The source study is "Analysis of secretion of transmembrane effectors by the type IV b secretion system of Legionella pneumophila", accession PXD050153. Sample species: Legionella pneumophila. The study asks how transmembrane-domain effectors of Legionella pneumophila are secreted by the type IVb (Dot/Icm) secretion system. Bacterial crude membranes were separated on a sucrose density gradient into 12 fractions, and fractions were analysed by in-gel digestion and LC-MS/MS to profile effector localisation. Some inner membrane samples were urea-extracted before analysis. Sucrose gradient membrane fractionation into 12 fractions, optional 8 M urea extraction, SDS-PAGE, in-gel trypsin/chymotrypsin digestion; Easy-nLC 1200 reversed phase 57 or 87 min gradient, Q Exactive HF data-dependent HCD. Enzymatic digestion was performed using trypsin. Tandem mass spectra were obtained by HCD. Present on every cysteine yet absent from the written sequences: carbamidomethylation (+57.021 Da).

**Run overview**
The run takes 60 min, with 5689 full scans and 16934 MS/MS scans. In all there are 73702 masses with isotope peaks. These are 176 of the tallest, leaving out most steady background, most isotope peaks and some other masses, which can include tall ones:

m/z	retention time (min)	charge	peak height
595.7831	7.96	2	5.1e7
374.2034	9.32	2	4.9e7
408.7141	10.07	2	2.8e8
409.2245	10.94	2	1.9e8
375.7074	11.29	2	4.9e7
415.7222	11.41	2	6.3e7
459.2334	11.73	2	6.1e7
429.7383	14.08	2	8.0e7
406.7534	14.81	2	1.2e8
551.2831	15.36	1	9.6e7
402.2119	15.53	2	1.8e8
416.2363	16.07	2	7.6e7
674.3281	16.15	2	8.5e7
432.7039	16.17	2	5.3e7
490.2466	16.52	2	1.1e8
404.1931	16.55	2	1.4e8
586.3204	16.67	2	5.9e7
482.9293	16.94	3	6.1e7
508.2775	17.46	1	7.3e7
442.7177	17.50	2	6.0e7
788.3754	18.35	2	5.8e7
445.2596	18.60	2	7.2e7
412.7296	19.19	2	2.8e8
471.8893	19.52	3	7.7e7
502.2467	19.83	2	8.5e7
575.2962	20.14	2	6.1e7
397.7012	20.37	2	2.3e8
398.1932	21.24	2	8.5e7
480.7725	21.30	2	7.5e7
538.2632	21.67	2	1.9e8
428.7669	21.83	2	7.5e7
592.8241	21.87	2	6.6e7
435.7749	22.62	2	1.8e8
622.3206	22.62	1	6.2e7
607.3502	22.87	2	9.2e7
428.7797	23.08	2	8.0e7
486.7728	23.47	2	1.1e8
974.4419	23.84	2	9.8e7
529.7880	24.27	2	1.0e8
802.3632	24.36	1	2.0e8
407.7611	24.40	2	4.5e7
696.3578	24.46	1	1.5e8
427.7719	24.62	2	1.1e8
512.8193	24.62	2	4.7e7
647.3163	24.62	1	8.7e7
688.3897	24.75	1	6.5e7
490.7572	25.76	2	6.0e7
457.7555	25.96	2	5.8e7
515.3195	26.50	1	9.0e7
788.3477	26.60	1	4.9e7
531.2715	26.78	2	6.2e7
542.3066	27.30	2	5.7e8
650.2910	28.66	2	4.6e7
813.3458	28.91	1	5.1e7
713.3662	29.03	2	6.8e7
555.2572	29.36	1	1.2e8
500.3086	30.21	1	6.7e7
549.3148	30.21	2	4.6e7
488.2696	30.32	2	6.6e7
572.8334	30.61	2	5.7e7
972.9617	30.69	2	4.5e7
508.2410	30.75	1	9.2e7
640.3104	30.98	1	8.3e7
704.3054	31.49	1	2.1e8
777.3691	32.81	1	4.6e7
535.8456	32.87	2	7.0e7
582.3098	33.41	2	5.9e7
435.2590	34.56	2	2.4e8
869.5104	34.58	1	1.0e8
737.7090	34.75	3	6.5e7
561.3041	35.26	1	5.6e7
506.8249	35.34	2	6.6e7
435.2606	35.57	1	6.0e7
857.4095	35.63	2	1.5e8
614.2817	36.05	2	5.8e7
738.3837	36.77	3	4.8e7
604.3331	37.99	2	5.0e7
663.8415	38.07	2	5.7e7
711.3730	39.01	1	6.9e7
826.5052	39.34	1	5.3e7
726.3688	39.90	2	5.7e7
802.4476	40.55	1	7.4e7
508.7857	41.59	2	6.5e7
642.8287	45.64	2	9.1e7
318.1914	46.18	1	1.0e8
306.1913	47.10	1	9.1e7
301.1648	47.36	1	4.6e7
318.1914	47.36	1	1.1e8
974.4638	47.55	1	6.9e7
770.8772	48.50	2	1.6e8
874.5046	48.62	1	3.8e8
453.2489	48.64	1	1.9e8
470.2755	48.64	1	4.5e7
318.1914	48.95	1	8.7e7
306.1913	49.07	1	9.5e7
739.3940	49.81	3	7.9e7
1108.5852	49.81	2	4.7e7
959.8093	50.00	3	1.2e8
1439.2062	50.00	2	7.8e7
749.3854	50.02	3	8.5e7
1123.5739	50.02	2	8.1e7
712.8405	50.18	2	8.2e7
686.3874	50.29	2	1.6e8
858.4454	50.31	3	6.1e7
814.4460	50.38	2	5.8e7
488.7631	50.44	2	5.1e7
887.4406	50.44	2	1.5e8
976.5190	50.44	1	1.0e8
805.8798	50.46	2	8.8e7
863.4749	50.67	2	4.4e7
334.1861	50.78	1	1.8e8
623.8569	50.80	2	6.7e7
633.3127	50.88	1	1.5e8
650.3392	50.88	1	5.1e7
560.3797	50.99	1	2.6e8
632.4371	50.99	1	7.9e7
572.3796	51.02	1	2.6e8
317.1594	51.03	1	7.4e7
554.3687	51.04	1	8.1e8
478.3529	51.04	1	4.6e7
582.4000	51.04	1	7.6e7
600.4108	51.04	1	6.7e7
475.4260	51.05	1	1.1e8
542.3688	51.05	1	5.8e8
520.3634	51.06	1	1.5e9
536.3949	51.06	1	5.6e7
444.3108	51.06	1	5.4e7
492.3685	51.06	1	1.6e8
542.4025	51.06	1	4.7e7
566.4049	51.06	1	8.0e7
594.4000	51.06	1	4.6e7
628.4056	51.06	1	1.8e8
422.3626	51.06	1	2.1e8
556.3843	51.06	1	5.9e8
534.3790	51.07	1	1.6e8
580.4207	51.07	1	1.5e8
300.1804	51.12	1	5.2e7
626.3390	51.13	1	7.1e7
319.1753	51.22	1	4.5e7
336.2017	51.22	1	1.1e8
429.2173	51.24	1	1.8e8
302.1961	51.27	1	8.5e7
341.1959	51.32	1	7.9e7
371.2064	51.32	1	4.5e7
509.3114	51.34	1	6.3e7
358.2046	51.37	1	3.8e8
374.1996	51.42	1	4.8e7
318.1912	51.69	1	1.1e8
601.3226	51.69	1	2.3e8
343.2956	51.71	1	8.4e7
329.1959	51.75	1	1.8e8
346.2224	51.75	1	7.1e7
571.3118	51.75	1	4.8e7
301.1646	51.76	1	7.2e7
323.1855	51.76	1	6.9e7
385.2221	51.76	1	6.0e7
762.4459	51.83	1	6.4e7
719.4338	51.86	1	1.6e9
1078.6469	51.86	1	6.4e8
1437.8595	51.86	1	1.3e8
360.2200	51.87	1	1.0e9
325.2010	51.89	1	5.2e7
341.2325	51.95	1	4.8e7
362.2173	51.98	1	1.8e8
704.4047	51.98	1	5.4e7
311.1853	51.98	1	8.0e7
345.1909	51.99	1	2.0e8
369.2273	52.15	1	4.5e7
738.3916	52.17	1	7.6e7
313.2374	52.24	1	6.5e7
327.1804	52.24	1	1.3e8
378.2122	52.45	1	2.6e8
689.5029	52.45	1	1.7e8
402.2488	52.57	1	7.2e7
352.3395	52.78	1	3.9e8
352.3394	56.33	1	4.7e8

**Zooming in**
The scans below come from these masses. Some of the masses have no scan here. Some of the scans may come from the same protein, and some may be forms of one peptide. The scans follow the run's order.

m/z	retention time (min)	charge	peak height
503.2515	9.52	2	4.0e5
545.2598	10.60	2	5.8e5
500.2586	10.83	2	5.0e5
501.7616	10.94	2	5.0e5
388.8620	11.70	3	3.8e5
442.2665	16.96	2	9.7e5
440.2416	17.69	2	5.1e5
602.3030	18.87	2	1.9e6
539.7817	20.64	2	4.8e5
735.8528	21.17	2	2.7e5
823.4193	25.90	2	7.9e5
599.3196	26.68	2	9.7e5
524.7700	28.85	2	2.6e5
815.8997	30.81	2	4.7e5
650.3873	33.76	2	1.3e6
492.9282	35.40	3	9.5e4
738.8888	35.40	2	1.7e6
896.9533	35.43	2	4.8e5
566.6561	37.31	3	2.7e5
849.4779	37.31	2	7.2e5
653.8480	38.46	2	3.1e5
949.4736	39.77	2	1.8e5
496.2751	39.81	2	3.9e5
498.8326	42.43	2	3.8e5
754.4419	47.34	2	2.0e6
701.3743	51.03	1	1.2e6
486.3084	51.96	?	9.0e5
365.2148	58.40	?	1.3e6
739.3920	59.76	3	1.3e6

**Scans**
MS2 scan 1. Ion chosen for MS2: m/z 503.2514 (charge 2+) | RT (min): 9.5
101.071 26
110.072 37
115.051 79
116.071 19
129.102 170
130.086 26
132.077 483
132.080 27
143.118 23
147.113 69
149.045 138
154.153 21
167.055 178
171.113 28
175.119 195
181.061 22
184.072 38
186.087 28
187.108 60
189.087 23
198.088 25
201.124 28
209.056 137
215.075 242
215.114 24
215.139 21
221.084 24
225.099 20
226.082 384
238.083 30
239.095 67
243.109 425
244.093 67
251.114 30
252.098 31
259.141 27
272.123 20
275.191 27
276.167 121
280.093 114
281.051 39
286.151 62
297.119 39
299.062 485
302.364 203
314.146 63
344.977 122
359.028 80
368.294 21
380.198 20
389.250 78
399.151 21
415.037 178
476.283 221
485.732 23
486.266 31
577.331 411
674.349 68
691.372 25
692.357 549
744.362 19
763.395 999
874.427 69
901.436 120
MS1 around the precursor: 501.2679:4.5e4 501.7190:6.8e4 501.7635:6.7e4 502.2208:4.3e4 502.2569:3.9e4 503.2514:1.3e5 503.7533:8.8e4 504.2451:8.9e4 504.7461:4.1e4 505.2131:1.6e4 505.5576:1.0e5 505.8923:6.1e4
Rank 1: NQADTSITR
P(correct): 0.99
Competing matches: -
From: histidine kinase (C3928_09640, A0A2S6EYP8)
Fragment assignments: 101.071: imm. Q; 175.119: y1; 189.087: internal TS; 201.124: internal SI; 215.114: a2; 215.139: internal IT; 225.099: b2-H2O; 226.082: b2-NH3; 243.109: b2; 259.141: y2-NH3; 276.167: y2; 286.151: a3; 297.119: b3-NH3; 314.146: b3; 389.250: y3; 476.283: y4; 577.331: y5; 674.349: y6-H2O; 692.357: y6; 763.395: y7; 874.427: y8-NH3

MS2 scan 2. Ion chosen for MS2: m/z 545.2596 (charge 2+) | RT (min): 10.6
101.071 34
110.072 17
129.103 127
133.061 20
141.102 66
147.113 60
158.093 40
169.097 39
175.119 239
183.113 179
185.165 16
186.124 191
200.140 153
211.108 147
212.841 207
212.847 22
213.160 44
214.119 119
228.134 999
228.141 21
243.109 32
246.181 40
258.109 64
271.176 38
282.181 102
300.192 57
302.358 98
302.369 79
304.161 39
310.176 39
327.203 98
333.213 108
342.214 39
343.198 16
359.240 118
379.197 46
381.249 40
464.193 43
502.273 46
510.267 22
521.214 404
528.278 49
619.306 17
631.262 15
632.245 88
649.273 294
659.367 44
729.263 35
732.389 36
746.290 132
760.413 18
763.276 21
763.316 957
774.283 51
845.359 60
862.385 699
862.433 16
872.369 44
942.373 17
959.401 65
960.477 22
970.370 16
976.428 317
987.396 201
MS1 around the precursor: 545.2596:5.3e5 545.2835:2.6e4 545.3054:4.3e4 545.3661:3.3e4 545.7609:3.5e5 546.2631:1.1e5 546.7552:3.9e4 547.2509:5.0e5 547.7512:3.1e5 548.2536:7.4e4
Rank 1: INVNQGCER
P(correct): 0.99
Competing matches: -
From: histidine kinase (C3928_09640, A0A2S6EYP8)
Fragment assignments: 101.071: imm. Q; 158.093: y1-NH3; 175.119: y1; 186.124: internal NV-CO; 200.140: a2; 211.108: b2-NH3; 214.119: internal NV; 228.134: b2; 243.109: internal NQ; 304.161: y2; 310.176: b3-NH3; 327.203: b3; 464.193: y3; 521.214: y4; 631.262: y5-H2O; 632.245: y5-NH3; 649.273: y5; 746.290: y6-NH3; 763.316: y6; 845.359: y7-NH3; 862.385: y7; 959.401: y8-NH3; 976.428: y8

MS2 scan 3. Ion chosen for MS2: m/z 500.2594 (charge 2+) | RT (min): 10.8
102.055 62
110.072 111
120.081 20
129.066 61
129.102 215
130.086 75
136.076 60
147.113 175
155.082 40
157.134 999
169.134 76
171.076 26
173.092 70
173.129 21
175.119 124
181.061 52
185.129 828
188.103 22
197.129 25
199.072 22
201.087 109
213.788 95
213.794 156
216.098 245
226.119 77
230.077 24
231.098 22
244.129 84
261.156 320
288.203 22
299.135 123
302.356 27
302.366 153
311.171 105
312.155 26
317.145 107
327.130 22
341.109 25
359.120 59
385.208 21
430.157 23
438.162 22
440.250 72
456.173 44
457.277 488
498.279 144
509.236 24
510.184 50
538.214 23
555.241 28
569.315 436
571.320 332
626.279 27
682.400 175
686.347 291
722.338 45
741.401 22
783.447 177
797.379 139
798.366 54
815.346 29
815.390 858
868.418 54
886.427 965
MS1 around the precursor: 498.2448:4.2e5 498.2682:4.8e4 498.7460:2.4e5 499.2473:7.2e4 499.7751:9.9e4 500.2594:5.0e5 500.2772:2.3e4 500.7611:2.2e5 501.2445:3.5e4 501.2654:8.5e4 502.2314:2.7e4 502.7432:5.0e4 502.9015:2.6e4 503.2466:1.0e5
Rank 1: IAEDNPVNK
P(correct): 0.99
Competing matches: -
From: histidine kinase (C3928_09640, A0A2S6EYP8)
Fragment assignments: 102.055: imm. E; 129.102: y1-H2O; 130.086: y1-NH3; 147.113: y1; 157.134: a2; 169.134: internal PV-CO; 173.092: internal AE-CO; 185.129: b2; 197.129: internal PV; 201.087: internal AE; 230.077: internal DN; 244.129: y2-NH3; 261.156: y2; 311.171: internal NPV; 327.130: internal DNP; 341.109: internal EDN-H2O; 359.120: internal EDN; 430.157: internal AEDN; 440.250: y4-NH3; 456.173: internal EDNP; 457.277: y4; 571.320: y5; 686.347: y6; 722.338: b7-NH3; 797.379: y7-H2O; 798.366: y7-NH3; 815.390: y7; 868.418: y8-H2O; 886.427: y8

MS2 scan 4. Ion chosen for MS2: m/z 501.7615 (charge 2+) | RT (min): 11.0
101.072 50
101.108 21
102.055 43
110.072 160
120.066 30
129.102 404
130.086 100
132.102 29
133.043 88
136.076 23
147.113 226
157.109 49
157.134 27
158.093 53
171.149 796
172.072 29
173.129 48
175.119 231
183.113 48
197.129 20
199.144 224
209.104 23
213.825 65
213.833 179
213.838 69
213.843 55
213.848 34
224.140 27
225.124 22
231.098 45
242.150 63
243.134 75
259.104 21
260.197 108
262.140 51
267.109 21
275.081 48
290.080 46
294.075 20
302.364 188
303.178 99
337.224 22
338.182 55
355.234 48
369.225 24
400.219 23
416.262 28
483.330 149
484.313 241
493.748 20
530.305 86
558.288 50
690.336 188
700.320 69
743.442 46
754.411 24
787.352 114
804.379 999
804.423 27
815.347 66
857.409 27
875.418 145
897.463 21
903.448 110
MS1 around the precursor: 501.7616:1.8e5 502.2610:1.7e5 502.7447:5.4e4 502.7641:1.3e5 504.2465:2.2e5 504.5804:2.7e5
Rank 1: VVNCNLQR
P(correct): 0.99
Competing matches: -
From: Pyruvate dehydrogenase E1 component (aceE, A0A4V1ZI50)
Fragment assignments: 101.072: imm. Q; 133.043: imm. C(cam); 157.109: y1-H2O; 158.093: y1-NH3; 171.149: a2; 175.119: y1; 199.144: b2; 242.150: internal LQ; 275.081: internal NC; 303.178: y2; 416.262: y3; 530.305: y4; 690.336: y5; 787.352: y6-NH3; 804.379: y6; 903.448: y7

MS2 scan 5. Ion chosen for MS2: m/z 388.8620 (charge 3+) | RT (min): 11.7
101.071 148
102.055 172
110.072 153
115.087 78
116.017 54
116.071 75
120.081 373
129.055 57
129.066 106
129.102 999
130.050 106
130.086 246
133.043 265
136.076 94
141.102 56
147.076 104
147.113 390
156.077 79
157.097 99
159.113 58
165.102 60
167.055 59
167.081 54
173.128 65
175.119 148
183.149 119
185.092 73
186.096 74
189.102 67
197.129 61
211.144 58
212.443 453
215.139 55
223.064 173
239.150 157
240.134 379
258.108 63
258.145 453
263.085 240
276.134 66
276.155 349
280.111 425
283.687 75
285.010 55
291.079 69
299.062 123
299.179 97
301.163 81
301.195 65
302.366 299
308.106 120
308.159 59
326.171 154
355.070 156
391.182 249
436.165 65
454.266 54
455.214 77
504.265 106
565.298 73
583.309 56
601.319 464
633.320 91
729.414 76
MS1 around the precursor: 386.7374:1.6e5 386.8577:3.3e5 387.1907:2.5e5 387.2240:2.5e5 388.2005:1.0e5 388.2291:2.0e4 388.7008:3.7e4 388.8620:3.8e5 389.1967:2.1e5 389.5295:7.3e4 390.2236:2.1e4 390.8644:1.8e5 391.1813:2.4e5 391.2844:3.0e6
Rank 1: CFQKPIDEK
P(correct): 0.99
Competing matches: -
From: histidine kinase (C3928_09640, A0A2S6EYP8)
Fragment assignments: 101.071: imm. Q; 102.055: imm. E; 120.081: imm. F; 129.102: y1-H2O; 130.086: y1-NH3; 133.043: a1; 147.113: y1; 258.145: y2-H2O; 276.155: y2; 280.111: a2; 301.163: y5++; 308.106: b2; 326.171: internal PID; 391.182: y3; 436.165: b3; 454.266: internal KPID; 455.214: internal PIDE; 504.265: y4; 583.309: y5-H2O; 601.319: y5; 729.414: y6

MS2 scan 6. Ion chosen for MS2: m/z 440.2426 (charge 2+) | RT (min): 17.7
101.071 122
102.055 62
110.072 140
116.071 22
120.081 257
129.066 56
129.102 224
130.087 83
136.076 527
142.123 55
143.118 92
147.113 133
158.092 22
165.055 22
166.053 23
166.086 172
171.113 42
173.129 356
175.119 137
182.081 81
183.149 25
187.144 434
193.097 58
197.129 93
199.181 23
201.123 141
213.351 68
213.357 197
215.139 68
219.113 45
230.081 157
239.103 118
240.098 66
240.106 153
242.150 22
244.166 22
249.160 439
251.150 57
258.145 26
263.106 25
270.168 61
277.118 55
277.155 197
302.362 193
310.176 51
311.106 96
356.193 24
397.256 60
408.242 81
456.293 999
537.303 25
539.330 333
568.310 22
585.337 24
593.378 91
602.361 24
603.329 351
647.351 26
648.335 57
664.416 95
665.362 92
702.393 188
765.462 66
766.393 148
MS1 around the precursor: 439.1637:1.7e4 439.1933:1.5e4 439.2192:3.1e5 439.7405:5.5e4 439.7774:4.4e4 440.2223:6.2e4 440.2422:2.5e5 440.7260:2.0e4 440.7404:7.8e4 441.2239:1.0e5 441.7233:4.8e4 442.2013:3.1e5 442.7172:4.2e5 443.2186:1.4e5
Rank 1: IYM[+15.9949]PIAR
P(correct): 0.98
Competing matches: -
From: histidine kinase (C3928_09640, A0A2S6EYP8)
Fragment assignments: 136.076: imm. Y; 158.092: y1-NH3; 175.119: y1; 249.160: a2; 277.155: b2; 408.242: prec-CH4SO++; 456.293: y4; 539.330: y5-CH4SO; 603.329: y5; 702.393: y6-CH4SO; 766.393: y6

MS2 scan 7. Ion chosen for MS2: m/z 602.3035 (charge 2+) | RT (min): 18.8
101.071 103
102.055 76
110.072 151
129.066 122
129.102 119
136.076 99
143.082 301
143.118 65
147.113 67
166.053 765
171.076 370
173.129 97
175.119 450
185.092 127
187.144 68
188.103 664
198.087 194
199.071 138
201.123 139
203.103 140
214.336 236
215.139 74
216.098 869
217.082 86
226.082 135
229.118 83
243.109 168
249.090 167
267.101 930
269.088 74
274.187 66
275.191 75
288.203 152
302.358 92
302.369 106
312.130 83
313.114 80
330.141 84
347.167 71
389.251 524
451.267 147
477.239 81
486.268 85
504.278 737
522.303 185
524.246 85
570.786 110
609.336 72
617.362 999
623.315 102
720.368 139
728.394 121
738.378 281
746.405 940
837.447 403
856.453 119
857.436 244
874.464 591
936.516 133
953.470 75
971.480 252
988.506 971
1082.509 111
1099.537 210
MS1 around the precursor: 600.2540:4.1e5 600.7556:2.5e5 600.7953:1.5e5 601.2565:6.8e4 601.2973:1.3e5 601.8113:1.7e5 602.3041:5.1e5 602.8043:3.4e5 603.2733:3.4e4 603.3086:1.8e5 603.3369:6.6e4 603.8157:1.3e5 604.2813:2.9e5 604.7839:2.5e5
Rank 1: NTNQELDTLR
P(correct): 0.99
Competing matches: -
From: histidine kinase (C3928_09640, A0A2S6EYP8)
Fragment assignments: 101.071: imm. Q; 102.055: imm. E; 175.119: y1; 187.144: internal TL-CO; 188.103: a2; 198.087: b2-H2O; 199.071: b2-NH3; 201.123: internal LD-CO; 215.139: internal TL; 216.098: b2; 217.082: internal DT; 229.118: internal LD; 243.109: internal NQ; 288.203: y2; 312.130: b3-H2O; 313.114: b3-NH3; 330.141: b3; 389.251: y3; 486.268: y4-H2O; 504.278: y4; 617.362: y5; 728.394: y6-H2O; 746.405: y6; 856.453: y7-H2O; 857.436: y7-NH3; 874.464: y7; 971.480: y8-NH3; 988.506: y8

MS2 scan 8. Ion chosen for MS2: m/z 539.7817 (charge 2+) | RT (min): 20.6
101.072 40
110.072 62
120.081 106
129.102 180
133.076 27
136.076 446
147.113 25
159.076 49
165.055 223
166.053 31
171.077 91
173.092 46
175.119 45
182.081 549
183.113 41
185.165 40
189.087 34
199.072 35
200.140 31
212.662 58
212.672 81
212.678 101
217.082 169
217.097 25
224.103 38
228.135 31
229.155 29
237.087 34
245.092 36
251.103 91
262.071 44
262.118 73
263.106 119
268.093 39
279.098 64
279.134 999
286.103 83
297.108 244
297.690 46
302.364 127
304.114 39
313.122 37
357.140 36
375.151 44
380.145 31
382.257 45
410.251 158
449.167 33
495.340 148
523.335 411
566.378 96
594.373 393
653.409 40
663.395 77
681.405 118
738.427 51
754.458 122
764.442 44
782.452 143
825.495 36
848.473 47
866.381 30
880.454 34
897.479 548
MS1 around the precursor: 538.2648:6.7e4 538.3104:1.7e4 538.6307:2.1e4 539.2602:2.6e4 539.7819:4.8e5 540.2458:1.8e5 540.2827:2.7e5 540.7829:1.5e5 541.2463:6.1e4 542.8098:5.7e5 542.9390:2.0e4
Rank 1: RGPVIASTDY
P(correct): 0.99
Competing matches: -
From: Pyruvate dehydrogenase E1 component (aceE, A0A4V1ZI50)
Fragment assignments: 136.076: imm. Y; 159.076: internal AS; 171.077: internal ST-H2O; 182.081: y1; 189.087: internal ST; 199.072: internal TD-H2O; 217.082: internal TD; 279.098: y2-H2O; 286.103: internal STD-H2O; 297.108: y2; 297.690: b6++; 304.114: internal STD; 375.151: internal ASTD; 380.145: y3-H2O; 382.257: a4; 410.251: b4; 495.340: a5; 523.335: b5; 566.378: a6; 594.373: b6; 653.409: a7; 663.395: b7-H2O; 681.405: b7; 754.458: a8; 764.442: b8-H2O; 782.452: b8; 880.454: b9-NH3; 897.479: b9

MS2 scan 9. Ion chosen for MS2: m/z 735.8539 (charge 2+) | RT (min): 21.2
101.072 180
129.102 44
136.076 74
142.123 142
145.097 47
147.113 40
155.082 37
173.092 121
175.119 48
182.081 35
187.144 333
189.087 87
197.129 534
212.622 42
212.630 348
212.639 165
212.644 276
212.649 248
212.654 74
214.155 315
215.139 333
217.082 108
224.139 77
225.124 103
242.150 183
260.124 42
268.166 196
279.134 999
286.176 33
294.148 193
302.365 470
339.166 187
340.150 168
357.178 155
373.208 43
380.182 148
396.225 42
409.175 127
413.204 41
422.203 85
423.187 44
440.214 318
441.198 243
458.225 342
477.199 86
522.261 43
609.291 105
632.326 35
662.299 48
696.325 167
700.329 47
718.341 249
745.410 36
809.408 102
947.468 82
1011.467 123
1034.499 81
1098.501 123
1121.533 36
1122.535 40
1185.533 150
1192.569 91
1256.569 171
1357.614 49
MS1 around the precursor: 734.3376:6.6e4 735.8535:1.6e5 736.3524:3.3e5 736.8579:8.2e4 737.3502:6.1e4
Rank 1: ITASSSDLSSIDM[+15.9949]K
P(correct): 0.99
Competing matches: -
From: histidine kinase (C3928_09640, A0A2S6EYP8)
Fragment assignments: 129.102: y1-H2O; 147.113: y1; 187.144: a2; 197.129: b2-H2O; 215.139: b2; 260.124: internal TAS; 268.166: b3-H2O; 286.176: b3; 294.148: y2; 373.208: b4; 409.175: y3; 522.261: y4; 609.291: y5; 632.326: y6-CH4SO; 662.299: b7; 696.325: y6; 745.410: y7-CH4SO; 809.408: y7; 947.468: y9-CH4SO; 1011.467: y9; 1034.499: y10-CH4SO; 1098.501: y10; 1121.533: y11-CH4SO; 1122.535: y11-CH4SO isotope; 1185.533: y11; 1192.569: y12-CH4SO; 1256.569: y12; 1357.614: y13

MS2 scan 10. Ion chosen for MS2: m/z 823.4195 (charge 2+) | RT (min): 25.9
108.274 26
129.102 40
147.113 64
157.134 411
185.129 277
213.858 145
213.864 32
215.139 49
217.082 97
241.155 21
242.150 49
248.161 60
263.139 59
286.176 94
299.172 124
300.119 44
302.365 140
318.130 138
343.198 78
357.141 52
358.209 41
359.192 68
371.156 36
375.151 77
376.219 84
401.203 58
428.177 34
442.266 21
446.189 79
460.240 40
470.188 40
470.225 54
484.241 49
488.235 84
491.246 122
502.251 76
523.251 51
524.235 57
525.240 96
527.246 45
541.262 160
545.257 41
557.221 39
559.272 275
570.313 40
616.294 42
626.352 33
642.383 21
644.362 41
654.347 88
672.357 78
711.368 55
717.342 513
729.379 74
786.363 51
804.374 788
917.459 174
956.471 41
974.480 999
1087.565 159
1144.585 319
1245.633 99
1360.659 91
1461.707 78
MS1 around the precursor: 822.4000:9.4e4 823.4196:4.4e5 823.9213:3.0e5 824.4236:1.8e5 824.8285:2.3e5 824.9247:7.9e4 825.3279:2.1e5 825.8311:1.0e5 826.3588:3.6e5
Rank 1: AITDTGIGISPEDQTK
P(correct): 0.99
Competing matches: -
From: histidine kinase (C3928_09640, A0A2S6EYP8)
Fragment assignments: 129.102: y1-H2O; 147.113: y1; 157.134: a2; 185.129: b2; 215.139: internal IT; 217.082: internal TD; 248.161: y2; 286.176: b3; 300.119: internal TDT-H2O; 318.130: internal TDT; 358.209: y3-H2O; 359.192: y3-NH3; 375.151: internal TDTG; 376.219: y3; 401.203: b4; 470.188: internal PEDQ; 484.241: b5-H2O; 491.246: y4; 502.251: b5; 541.262: b6-H2O; 559.272: b6; 644.362: a7; 654.347: b7-H2O; 672.357: b7; 711.368: b8-H2O; 717.342: y6; 729.379: b8; 786.363: y7-H2O; 804.374: y7; 917.459: y8; 956.471: y9-H2O; 974.480: y9; 1087.565: y10; 1144.585: y11; 1245.633: y12; 1360.659: y13; 1461.707: y14

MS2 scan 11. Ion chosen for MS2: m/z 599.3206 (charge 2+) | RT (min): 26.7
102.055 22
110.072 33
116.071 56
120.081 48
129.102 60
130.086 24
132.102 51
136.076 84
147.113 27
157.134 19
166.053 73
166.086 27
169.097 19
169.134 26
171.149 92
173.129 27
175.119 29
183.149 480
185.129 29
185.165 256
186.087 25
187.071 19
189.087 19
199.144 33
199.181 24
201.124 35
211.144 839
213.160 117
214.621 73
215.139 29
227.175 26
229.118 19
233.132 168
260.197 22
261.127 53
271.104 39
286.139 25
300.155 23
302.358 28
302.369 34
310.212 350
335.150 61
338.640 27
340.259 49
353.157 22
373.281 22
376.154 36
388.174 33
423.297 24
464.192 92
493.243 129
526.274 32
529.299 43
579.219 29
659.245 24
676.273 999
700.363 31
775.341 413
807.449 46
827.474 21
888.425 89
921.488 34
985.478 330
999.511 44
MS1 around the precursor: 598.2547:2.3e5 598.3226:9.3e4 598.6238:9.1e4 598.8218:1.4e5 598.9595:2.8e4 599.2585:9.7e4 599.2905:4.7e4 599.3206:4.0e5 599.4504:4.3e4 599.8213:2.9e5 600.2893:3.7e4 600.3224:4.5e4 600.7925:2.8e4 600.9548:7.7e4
Rank 1: IVPIVPDECR
P(correct): 0.99
Competing matches: -
From: Pyruvate dehydrogenase E1 component (aceE, A0A4V1ZI50)
Fragment assignments: 102.055: imm. E; 175.119: y1; 183.149: internal PI-CO; 185.165: a2; 211.144: internal PI; 213.160: b2; 310.212: b3; 335.150: y2; 338.640: y5++; 388.174: y6++; 423.297: b4; 464.192: y3; 493.243: y8++; 579.219: y4; 659.245: y5-NH3; 676.273: y5; 775.341: y6; 888.425: y7; 985.478: y8

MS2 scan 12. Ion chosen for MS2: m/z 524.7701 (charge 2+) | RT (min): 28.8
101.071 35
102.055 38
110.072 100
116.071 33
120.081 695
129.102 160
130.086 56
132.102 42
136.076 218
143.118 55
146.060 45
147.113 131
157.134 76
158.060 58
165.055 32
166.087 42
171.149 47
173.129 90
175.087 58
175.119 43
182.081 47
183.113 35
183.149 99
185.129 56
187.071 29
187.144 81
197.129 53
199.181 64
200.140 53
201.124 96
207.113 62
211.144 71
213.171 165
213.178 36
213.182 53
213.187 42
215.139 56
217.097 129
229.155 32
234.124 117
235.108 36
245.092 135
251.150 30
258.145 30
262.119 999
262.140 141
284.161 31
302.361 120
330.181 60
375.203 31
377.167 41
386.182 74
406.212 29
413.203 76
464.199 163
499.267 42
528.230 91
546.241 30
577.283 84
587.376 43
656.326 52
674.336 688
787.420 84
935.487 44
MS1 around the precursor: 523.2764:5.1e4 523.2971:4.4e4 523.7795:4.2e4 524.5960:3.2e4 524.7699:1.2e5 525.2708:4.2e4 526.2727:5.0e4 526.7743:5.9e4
Rank 1: FNIPISDDK
P(correct): 0.99
Competing matches: -
From: Pyruvate dehydrogenase E1 component (aceE, A0A4V1ZI50)
Fragment assignments: 120.081: imm. F; 129.102: y1-H2O; 130.086: y1-NH3; 147.113: y1; 173.129: internal IS-CO; 183.113: internal IS-H2O; 183.149: internal IP-CO; 201.124: internal IS; 211.144: internal IP; 234.124: a2; 245.092: b2-NH3; 262.119: b2; 262.140: y2; 375.203: b3; 377.167: y3; 413.203: internal PISD; 464.199: y4; 528.230: internal PISDD; 577.283: y5; 656.326: y6-H2O; 674.336: y6; 787.420: y7

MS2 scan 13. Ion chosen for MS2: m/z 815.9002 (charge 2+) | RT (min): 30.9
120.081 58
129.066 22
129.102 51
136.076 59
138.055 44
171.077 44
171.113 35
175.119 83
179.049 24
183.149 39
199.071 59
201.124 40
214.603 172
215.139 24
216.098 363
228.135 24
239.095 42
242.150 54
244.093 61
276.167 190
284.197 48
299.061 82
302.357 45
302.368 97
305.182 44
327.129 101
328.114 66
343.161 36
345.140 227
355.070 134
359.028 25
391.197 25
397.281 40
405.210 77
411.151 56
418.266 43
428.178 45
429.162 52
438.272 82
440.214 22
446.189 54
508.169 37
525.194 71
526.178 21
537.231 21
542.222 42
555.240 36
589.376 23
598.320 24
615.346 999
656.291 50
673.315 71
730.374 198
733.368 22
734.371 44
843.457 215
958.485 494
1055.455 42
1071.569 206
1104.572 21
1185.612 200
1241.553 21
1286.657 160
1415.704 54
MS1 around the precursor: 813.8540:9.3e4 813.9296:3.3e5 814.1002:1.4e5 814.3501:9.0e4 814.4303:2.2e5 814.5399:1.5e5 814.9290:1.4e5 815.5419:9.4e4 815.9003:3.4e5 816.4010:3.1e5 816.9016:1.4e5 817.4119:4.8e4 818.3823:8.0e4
Rank 1: TNETNLDLDPIETR
P(correct): 0.99
Competing matches: -
From: Pyruvate dehydrogenase E1 component (aceE, A0A4V1ZI50)
Fragment assignments: 175.119: y1; 199.071: b2-NH3; 216.098: b2; 228.135: internal NL; 244.093: internal NE; 276.167: y2; 327.129: b3-H2O; 328.114: b3-NH3; 343.161: internal NLD; 345.140: b3; 405.210: y3; 428.178: b4-H2O; 429.162: b4-NH3; 446.189: b4; 542.222: b5-H2O; 598.320: y5-NH3; 615.346: y5; 656.291: b6-NH3; 673.315: b6; 730.374: y6; 843.457: y7; 958.485: y8; 1071.569: y9; 1185.612: y10; 1286.657: y11; 1415.704: y12

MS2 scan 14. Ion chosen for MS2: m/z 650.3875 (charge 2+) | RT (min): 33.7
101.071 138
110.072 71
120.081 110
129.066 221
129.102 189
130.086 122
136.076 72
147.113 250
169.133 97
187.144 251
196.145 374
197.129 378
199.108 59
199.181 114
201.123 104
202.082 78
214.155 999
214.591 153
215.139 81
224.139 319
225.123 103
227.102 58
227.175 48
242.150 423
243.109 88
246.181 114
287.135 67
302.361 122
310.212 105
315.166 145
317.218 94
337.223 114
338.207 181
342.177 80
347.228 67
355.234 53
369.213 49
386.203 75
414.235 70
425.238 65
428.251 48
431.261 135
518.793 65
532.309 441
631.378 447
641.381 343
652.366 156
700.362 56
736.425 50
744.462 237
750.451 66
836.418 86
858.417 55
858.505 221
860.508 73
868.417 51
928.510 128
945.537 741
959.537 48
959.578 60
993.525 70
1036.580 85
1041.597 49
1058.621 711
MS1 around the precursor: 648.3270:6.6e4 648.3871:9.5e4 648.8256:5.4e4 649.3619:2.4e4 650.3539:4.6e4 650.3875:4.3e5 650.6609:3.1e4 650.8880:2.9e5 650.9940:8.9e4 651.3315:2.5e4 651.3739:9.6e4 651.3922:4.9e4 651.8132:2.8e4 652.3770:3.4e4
Rank 1: QIISNLVTNAVK
P(correct): 0.99
Competing matches: -
From: histidine kinase (C3928_09640, A0A2S6EYP8)
Fragment assignments: 101.071: a1; 129.102: y1-H2O; 130.086: y1-NH3; 147.113: y1; 199.181: internal II-CO; 201.123: internal IS; 202.082: internal SN; 214.155: a2; 224.139: b2-H2O; 225.123: b2-NH3; 227.175: internal II; 242.150: b2; 246.181: y2; 287.135: internal TNA; 315.166: internal ISN; 317.218: y3; 337.223: b3-H2O; 338.207: b3-NH3; 355.234: b3; 386.203: internal VTNA; 414.235: y4-NH3; 425.238: b4-NH3; 428.251: internal IISN; 431.261: y4; 532.309: y5; 631.378: y6; 641.381: prec-H2O++; 652.366: b6-NH3; 744.462: y7; 750.451: b7-H2O; 858.505: y8; 928.510: y9-NH3; 945.537: y9; 1036.580: b10-H2O; 1041.597: y10-NH3; 1058.621: y10

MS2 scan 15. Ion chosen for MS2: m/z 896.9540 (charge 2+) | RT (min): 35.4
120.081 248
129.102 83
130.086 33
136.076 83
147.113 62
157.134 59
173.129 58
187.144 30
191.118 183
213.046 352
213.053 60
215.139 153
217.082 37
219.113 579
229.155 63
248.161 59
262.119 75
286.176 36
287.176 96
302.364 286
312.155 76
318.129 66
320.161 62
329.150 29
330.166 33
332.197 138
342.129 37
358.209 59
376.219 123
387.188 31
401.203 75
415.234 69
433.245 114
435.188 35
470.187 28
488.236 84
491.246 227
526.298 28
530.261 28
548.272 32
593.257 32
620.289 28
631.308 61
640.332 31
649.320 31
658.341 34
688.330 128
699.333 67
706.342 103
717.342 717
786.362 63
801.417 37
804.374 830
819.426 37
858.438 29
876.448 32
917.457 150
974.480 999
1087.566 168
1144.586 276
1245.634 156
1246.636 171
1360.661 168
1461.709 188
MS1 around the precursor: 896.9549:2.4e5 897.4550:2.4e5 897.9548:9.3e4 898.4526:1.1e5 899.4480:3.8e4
Relative to scan 10, the neutral mass is about 147.07 Da heavier. Shared peaks include that scan's y7, y8, y9, y10, y11, y12, y13 and y14. Moved by the same mass: that scan's b2 to 332.197 (b3 here), b3 to 433.245 (b4 here), b4 to 548.272 (b5 here), b5 to 649.320 (b6 here), b6 to 706.342 (b7 here).
Rank 1: FAITDTGIGISPEDQTK
P(correct): 0.99
Competing matches: -
From: histidine kinase (C3928_09640, A0A2S6EYP8)
Fragment assignments: 120.081: imm. F; 129.102: y1-H2O; 130.086: y1-NH3; 147.113: y1; 187.144: internal IT-CO; 191.118: a2; 215.139: internal IT; 217.082: internal TD; 219.113: b2; 248.161: y2; 286.176: internal AIT; 312.155: internal ITD-H2O; 318.129: internal TDT; 330.166: internal ITD; 332.197: b3; 342.129: internal PED; 358.209: y3-H2O; 376.219: y3; 387.188: internal DTGI; 401.203: internal AITD; 415.234: b4-H2O; 433.245: b4; 470.187: internal PEDQ; 491.246: y4; 530.261: b5-H2O; 548.272: b5; 620.289: y5; 631.308: b6-H2O; 649.320: b6; 688.330: b7-H2O; 699.333: y6-H2O; 706.342: b7; 717.342: y6; 786.362: y7-H2O; 801.417: b8-H2O; 804.374: y7; 819.426: b8; 858.438: b9-H2O; 876.448: b9; 917.457: y8; 974.480: y9; 1087.566: y10; 1144.586: y11; 1245.634: y12; 1246.636: y12 isotope; 1360.661: y13; 1461.709: y14

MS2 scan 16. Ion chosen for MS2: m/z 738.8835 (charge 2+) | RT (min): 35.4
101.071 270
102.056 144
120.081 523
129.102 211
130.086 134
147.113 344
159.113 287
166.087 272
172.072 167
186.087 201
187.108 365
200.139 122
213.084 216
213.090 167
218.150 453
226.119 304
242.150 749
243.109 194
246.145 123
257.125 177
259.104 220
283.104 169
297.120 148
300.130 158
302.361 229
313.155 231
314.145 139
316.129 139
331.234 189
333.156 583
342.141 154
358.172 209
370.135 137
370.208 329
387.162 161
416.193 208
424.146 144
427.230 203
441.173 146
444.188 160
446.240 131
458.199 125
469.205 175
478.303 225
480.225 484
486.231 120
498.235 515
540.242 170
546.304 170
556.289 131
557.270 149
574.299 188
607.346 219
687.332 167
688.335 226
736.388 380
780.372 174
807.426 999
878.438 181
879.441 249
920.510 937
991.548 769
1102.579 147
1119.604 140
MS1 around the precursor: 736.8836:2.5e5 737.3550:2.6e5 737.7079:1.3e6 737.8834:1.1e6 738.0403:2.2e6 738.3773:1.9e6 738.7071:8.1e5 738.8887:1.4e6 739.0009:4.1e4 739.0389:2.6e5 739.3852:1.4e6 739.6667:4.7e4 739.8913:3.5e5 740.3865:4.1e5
Rank 1: VSGNQALAEEFLAK
P(correct): 0.90
Competing matches: -
From: histidine kinase (C3928_09640, A0A2S6EYP8)
Fragment assignments: 101.071: imm. Q; 102.056: imm. E; 120.081: imm. F; 129.102: y1-H2O; 130.086: y1-NH3; 147.113: y1; 159.113: a2; 172.072: internal GN; 187.108: b2; 200.139: y2-H2O; 218.150: y2; 226.119: b3-H2O; 243.109: internal NQ; 259.104: internal SGN; 300.130: internal GNQ; 314.145: internal NQA; 331.234: y3; 358.172: b4; 387.162: internal SGNQ; 427.230: internal NQAL; 469.205: b5-NH3; 478.303: y4; 486.231: b5; 540.242: b6-NH3; 557.270: b6; 607.346: y5; 736.388: y6; 807.426: y7; 920.510: y8; 991.548: y9; 1102.579: y10-NH3; 1119.604: y10

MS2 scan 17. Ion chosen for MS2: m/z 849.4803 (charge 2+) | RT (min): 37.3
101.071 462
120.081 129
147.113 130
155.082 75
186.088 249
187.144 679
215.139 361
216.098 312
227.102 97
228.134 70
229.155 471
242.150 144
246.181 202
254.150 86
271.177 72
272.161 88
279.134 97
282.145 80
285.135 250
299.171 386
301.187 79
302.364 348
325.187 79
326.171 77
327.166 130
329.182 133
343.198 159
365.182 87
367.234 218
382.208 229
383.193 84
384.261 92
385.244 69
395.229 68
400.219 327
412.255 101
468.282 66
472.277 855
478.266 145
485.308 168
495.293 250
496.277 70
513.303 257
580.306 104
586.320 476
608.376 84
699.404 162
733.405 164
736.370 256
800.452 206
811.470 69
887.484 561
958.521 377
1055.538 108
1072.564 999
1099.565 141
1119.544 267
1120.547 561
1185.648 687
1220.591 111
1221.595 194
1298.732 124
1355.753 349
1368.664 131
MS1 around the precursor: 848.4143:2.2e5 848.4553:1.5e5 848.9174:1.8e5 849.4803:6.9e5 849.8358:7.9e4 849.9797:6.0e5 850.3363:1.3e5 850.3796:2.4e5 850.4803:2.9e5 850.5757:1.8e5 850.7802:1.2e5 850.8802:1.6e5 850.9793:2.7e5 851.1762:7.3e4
Rank 1: TLQGLINASTINPEVK
P(correct): 0.99
Competing matches: -
From: histidine kinase (C3928_09640, A0A2S6EYP8)
Fragment assignments: 101.071: imm. Q; 147.113: y1; 186.088: internal QG; 187.144: a2; 215.139: b2; 227.102: internal PE; 228.134: internal IN; 229.155: y2-NH3; 242.150: internal LQ; 246.181: y2; 299.171: internal LQG; 325.187: b3-H2O; 326.171: b3-NH3; 329.182: internal TIN; 343.198: b3; 382.208: b4-H2O; 383.193: b4-NH3; 400.219: b4; 412.255: internal LQGL; 472.277: y4; 485.308: a5; 495.293: b5-H2O; 496.277: b5-NH3; 513.303: b5; 586.320: y5; 608.376: b6-H2O; 699.404: y6; 733.405: y14-H2O++; 800.452: y7; 811.470: b8; 887.484: y8; 958.521: y9; 1055.538: y10-NH3; 1072.564: y10; 1185.648: y11; 1298.732: y12; 1355.753: y13

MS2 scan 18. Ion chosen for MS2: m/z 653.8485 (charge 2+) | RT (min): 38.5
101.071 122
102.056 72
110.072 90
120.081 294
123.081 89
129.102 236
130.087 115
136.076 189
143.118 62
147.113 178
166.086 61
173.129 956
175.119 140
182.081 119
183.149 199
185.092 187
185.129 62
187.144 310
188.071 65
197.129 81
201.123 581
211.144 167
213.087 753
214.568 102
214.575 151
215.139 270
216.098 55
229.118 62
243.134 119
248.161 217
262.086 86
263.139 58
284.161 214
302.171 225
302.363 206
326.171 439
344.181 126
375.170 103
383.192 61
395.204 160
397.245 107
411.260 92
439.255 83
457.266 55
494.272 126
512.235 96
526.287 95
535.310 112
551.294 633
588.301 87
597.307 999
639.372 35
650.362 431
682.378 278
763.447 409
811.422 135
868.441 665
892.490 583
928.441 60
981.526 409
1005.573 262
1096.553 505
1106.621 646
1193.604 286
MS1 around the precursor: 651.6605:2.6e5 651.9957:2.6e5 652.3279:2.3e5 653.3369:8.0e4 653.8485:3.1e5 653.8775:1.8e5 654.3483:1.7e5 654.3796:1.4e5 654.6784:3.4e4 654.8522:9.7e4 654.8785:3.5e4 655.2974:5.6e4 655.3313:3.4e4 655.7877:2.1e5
Rank 1: IPDLGEFSSITK
P(correct): 0.99
Competing matches: -
From: Pyruvate dehydrogenase E1 component (aceE, A0A4V1ZI50)
Fragment assignments: 102.056: imm. E; 120.081: imm. F; 129.102: y1-H2O; 130.087: y1-NH3; 147.113: y1; 183.149: a2; 211.144: b2; 248.161: y2; 284.161: internal SIT-H2O; 302.171: internal SIT; 326.171: b3; 383.192: internal PDLG; 411.260: a4; 439.255: b4; 512.235: internal PDLGE; 535.310: y5; 588.301: y11-H2O++; 597.307: y11++; 682.378: y6; 811.422: y7; 868.441: y8; 928.441: b9-H2O; 981.526: y9; 1096.553: y10; 1193.604: y11

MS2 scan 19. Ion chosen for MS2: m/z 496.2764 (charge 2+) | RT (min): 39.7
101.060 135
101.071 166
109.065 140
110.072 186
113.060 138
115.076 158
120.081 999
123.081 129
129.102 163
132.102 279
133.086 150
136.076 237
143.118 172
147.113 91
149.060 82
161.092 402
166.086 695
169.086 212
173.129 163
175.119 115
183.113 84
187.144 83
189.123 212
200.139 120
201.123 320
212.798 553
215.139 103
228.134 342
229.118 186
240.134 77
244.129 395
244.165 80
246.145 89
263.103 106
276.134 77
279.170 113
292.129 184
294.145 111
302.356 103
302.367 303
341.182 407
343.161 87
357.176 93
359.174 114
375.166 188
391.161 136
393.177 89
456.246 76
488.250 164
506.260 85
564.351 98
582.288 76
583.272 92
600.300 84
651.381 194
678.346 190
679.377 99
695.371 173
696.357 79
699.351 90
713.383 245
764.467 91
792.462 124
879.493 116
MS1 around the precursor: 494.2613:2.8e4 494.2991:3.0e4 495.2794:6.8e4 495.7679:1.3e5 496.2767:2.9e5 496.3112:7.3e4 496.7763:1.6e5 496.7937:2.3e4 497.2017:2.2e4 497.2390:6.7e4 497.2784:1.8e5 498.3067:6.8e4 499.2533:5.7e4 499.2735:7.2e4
Rank 1: EKLDNLIF
P(correct): 0.70
Competing matches: -
From: Pyruvate dehydrogenase E1 component (aceE, A0A4V1ZI50), if the peptide is right
Fragment assignments: 120.081: imm. F; 166.086: y1; 240.134: b2-H2O; 279.170: y2; 343.161: internal LDN; 456.246: internal LDNL; 582.288: b5-H2O; 583.272: b5-NH3; 600.300: b5; 695.371: b6-H2O; 696.357: b6-NH3; 713.383: b6

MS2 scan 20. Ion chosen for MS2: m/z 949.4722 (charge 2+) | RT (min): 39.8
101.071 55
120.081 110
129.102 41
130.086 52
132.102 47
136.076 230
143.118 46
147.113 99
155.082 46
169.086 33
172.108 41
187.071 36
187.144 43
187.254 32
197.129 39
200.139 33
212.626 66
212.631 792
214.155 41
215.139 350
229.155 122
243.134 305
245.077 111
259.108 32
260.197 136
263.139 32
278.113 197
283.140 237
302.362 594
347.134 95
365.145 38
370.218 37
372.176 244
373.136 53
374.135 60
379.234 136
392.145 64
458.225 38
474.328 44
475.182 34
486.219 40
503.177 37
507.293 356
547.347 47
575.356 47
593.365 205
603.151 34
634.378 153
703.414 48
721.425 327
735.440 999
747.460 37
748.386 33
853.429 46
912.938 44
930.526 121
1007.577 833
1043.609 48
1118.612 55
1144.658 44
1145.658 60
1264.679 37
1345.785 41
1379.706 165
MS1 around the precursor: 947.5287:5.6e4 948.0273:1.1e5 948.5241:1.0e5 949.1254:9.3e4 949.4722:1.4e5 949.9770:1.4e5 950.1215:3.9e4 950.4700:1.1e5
Rank 1: IEEFDEQPYLSSSLIK
P(correct): 0.98
Competing matches: -
From: Uncharacterized protein lpg1689 (lpg1689, P37033)
Fragment assignments: 101.071: imm. Q; 120.081: imm. F; 129.102: y1-H2O; 130.086: y1-NH3; 136.076: imm. Y; 147.113: y1; 215.139: a2; 243.134: b2; 260.197: y2; 372.176: b3; 373.136: internal DEQ; 374.135: internal EFD-H2O; 392.145: internal EFD; 547.347: y5; 634.378: y6; 747.460: y7; 1007.577: y9; 1118.612: y10-NH3; 1264.679: y11; 1379.706: y12

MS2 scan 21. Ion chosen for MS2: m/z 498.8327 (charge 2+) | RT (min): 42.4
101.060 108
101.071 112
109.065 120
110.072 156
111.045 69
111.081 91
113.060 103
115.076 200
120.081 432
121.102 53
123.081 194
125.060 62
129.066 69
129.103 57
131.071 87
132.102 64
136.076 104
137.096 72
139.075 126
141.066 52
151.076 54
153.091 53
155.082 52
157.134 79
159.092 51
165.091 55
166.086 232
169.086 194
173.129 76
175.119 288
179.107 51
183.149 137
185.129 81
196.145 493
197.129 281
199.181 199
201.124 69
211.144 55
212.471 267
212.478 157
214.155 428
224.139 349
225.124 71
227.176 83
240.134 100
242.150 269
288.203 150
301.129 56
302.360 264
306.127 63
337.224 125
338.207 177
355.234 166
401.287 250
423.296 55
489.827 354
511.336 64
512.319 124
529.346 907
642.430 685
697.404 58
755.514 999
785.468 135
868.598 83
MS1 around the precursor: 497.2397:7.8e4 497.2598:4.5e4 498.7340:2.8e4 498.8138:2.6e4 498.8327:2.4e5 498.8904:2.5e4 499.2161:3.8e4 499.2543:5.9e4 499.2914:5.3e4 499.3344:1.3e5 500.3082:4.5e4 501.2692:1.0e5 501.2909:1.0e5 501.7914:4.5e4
Rank 1: QLLIQILR
P(correct): 0.99
Competing matches: -
From: histidine kinase (C3928_09640, A0A2S6EYP8)
Fragment assignments: 101.071: a1; 175.119: y1; 199.181: internal LL-CO; 214.155: a2; 224.139: b2-H2O; 225.124: b2-NH3; 227.176: internal LL; 242.150: b2; 288.203: y2; 337.224: b3-H2O; 338.207: b3-NH3; 355.234: b3; 401.287: y3; 489.827: prec-H2O++; 511.336: y4-H2O; 512.319: y4-NH3; 529.346: y4; 642.430: y5; 755.514: y6; 868.598: y7

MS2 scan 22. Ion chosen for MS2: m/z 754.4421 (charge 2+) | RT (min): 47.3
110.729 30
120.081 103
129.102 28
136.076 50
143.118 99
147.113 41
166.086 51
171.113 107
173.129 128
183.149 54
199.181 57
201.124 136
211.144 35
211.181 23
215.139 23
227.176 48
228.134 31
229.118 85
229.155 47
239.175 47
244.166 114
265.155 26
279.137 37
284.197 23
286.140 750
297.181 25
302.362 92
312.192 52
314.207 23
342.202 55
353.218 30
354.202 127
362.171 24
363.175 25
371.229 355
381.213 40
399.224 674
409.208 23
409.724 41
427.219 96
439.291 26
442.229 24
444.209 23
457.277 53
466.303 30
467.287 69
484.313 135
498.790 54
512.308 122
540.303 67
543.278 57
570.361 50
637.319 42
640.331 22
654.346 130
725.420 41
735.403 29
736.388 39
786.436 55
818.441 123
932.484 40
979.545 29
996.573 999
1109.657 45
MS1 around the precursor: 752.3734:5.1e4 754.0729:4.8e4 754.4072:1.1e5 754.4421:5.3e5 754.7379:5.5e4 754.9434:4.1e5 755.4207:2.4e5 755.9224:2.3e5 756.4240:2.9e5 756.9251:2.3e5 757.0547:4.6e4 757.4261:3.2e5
Rank 1: GIDLIPITDINVPK
P(correct): 0.99
Competing matches: -
From: histidine kinase (C3928_09640, A0A2S6EYP8)
Fragment assignments: 129.102: y1-H2O; 143.118: a2; 147.113: y1; 171.113: b2; 183.149: internal IP-CO; 199.181: internal LI-CO; 201.124: internal ID-CO; 211.144: internal IP; 215.139: internal IT; 227.176: internal LI; 228.134: internal IN; 229.118: internal ID; 244.166: y2; 286.140: b3; 312.192: internal PIT; 342.202: internal IDL; 371.229: a4; 381.213: b4-H2O; 399.224: b4; 427.219: internal PITD; 442.229: internal DINV; 444.209: internal TDIN; 457.277: y4; 484.313: a5; 498.790: y9++; 512.308: b5; 540.303: internal PITDI; 570.361: y5; 654.346: internal PITDIN; 786.436: y7; 979.545: y9-NH3; 996.573: y9; 1109.657: y10

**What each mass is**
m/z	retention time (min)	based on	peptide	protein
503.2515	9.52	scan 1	NQADTSITR	histidine kinase (A0A2S6EYP8)
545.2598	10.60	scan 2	INVNQGCER	histidine kinase (A0A2S6EYP8)
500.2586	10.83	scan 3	IAEDNPVNK	histidine kinase (A0A2S6EYP8)
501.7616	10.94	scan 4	VVNCNLQR	aceE
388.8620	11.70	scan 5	CFQKPIDEK	histidine kinase (A0A2S6EYP8)
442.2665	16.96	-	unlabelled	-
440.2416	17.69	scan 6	IYM[+15.9949]PIAR	histidine kinase (A0A2S6EYP8)
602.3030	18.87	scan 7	NTNQELDTLR	histidine kinase (A0A2S6EYP8)
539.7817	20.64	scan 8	RGPVIASTDY	aceE
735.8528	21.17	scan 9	ITASSSDLSSIDM[+15.9949]K	histidine kinase (A0A2S6EYP8)
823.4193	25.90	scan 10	AITDTGIGISPEDQTK	histidine kinase (A0A2S6EYP8)
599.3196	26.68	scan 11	IVPIVPDECR	aceE
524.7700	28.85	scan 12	FNIPISDDK	aceE
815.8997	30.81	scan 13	TNETNLDLDPIETR	aceE
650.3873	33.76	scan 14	QIISNLVTNAVK	histidine kinase (A0A2S6EYP8)
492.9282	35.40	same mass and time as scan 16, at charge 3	VSGNQALAEEFLAK	histidine kinase (A0A2S6EYP8)
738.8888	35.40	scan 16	VSGNQALAEEFLAK	histidine kinase (A0A2S6EYP8)
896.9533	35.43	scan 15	FAITDTGIGISPEDQTK	histidine kinase (A0A2S6EYP8)
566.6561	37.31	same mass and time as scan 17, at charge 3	TLQGLINASTINPEVK	histidine kinase (A0A2S6EYP8)
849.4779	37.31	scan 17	TLQGLINASTINPEVK	histidine kinase (A0A2S6EYP8)
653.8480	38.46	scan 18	IPDLGEFSSITK	aceE
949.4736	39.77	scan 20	IEEFDEQPYLSSSLIK	lpg1689
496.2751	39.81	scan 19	EKLDNLIF (uncertain)	aceE, if the peptide is right
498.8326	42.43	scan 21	QLLIQILR	histidine kinase (A0A2S6EYP8)
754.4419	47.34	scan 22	GIDLIPITDINVPK	histidine kinase (A0A2S6EYP8)
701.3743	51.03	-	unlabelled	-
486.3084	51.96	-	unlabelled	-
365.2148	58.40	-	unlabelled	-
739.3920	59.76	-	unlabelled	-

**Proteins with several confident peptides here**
- Scans 1, 2, 3, 5, 6, 7, 9, 10, 14, 15, 16, 17, 21 and 22: 14 peptides of histidine kinase (C3928_09640, A0A2S6EYP8). These scans cover residues 68-83, 207-213, 392-405, 416-427, 452-468, 474-482, 592-600, 659-668, 680-688, 755-768, 775-791 and 810-823 of its 910 residues.
- Scans 4, 8, 11, 12, 13 and 18: 6 peptides of Pyruvate dehydrogenase E1 component (aceE, A0A4V1ZI50). These scans cover residues 8-21, 262-269, 430-438, 480-491, 521-530 and 802-811 of its 893 residues. Scan 19 may belong here too.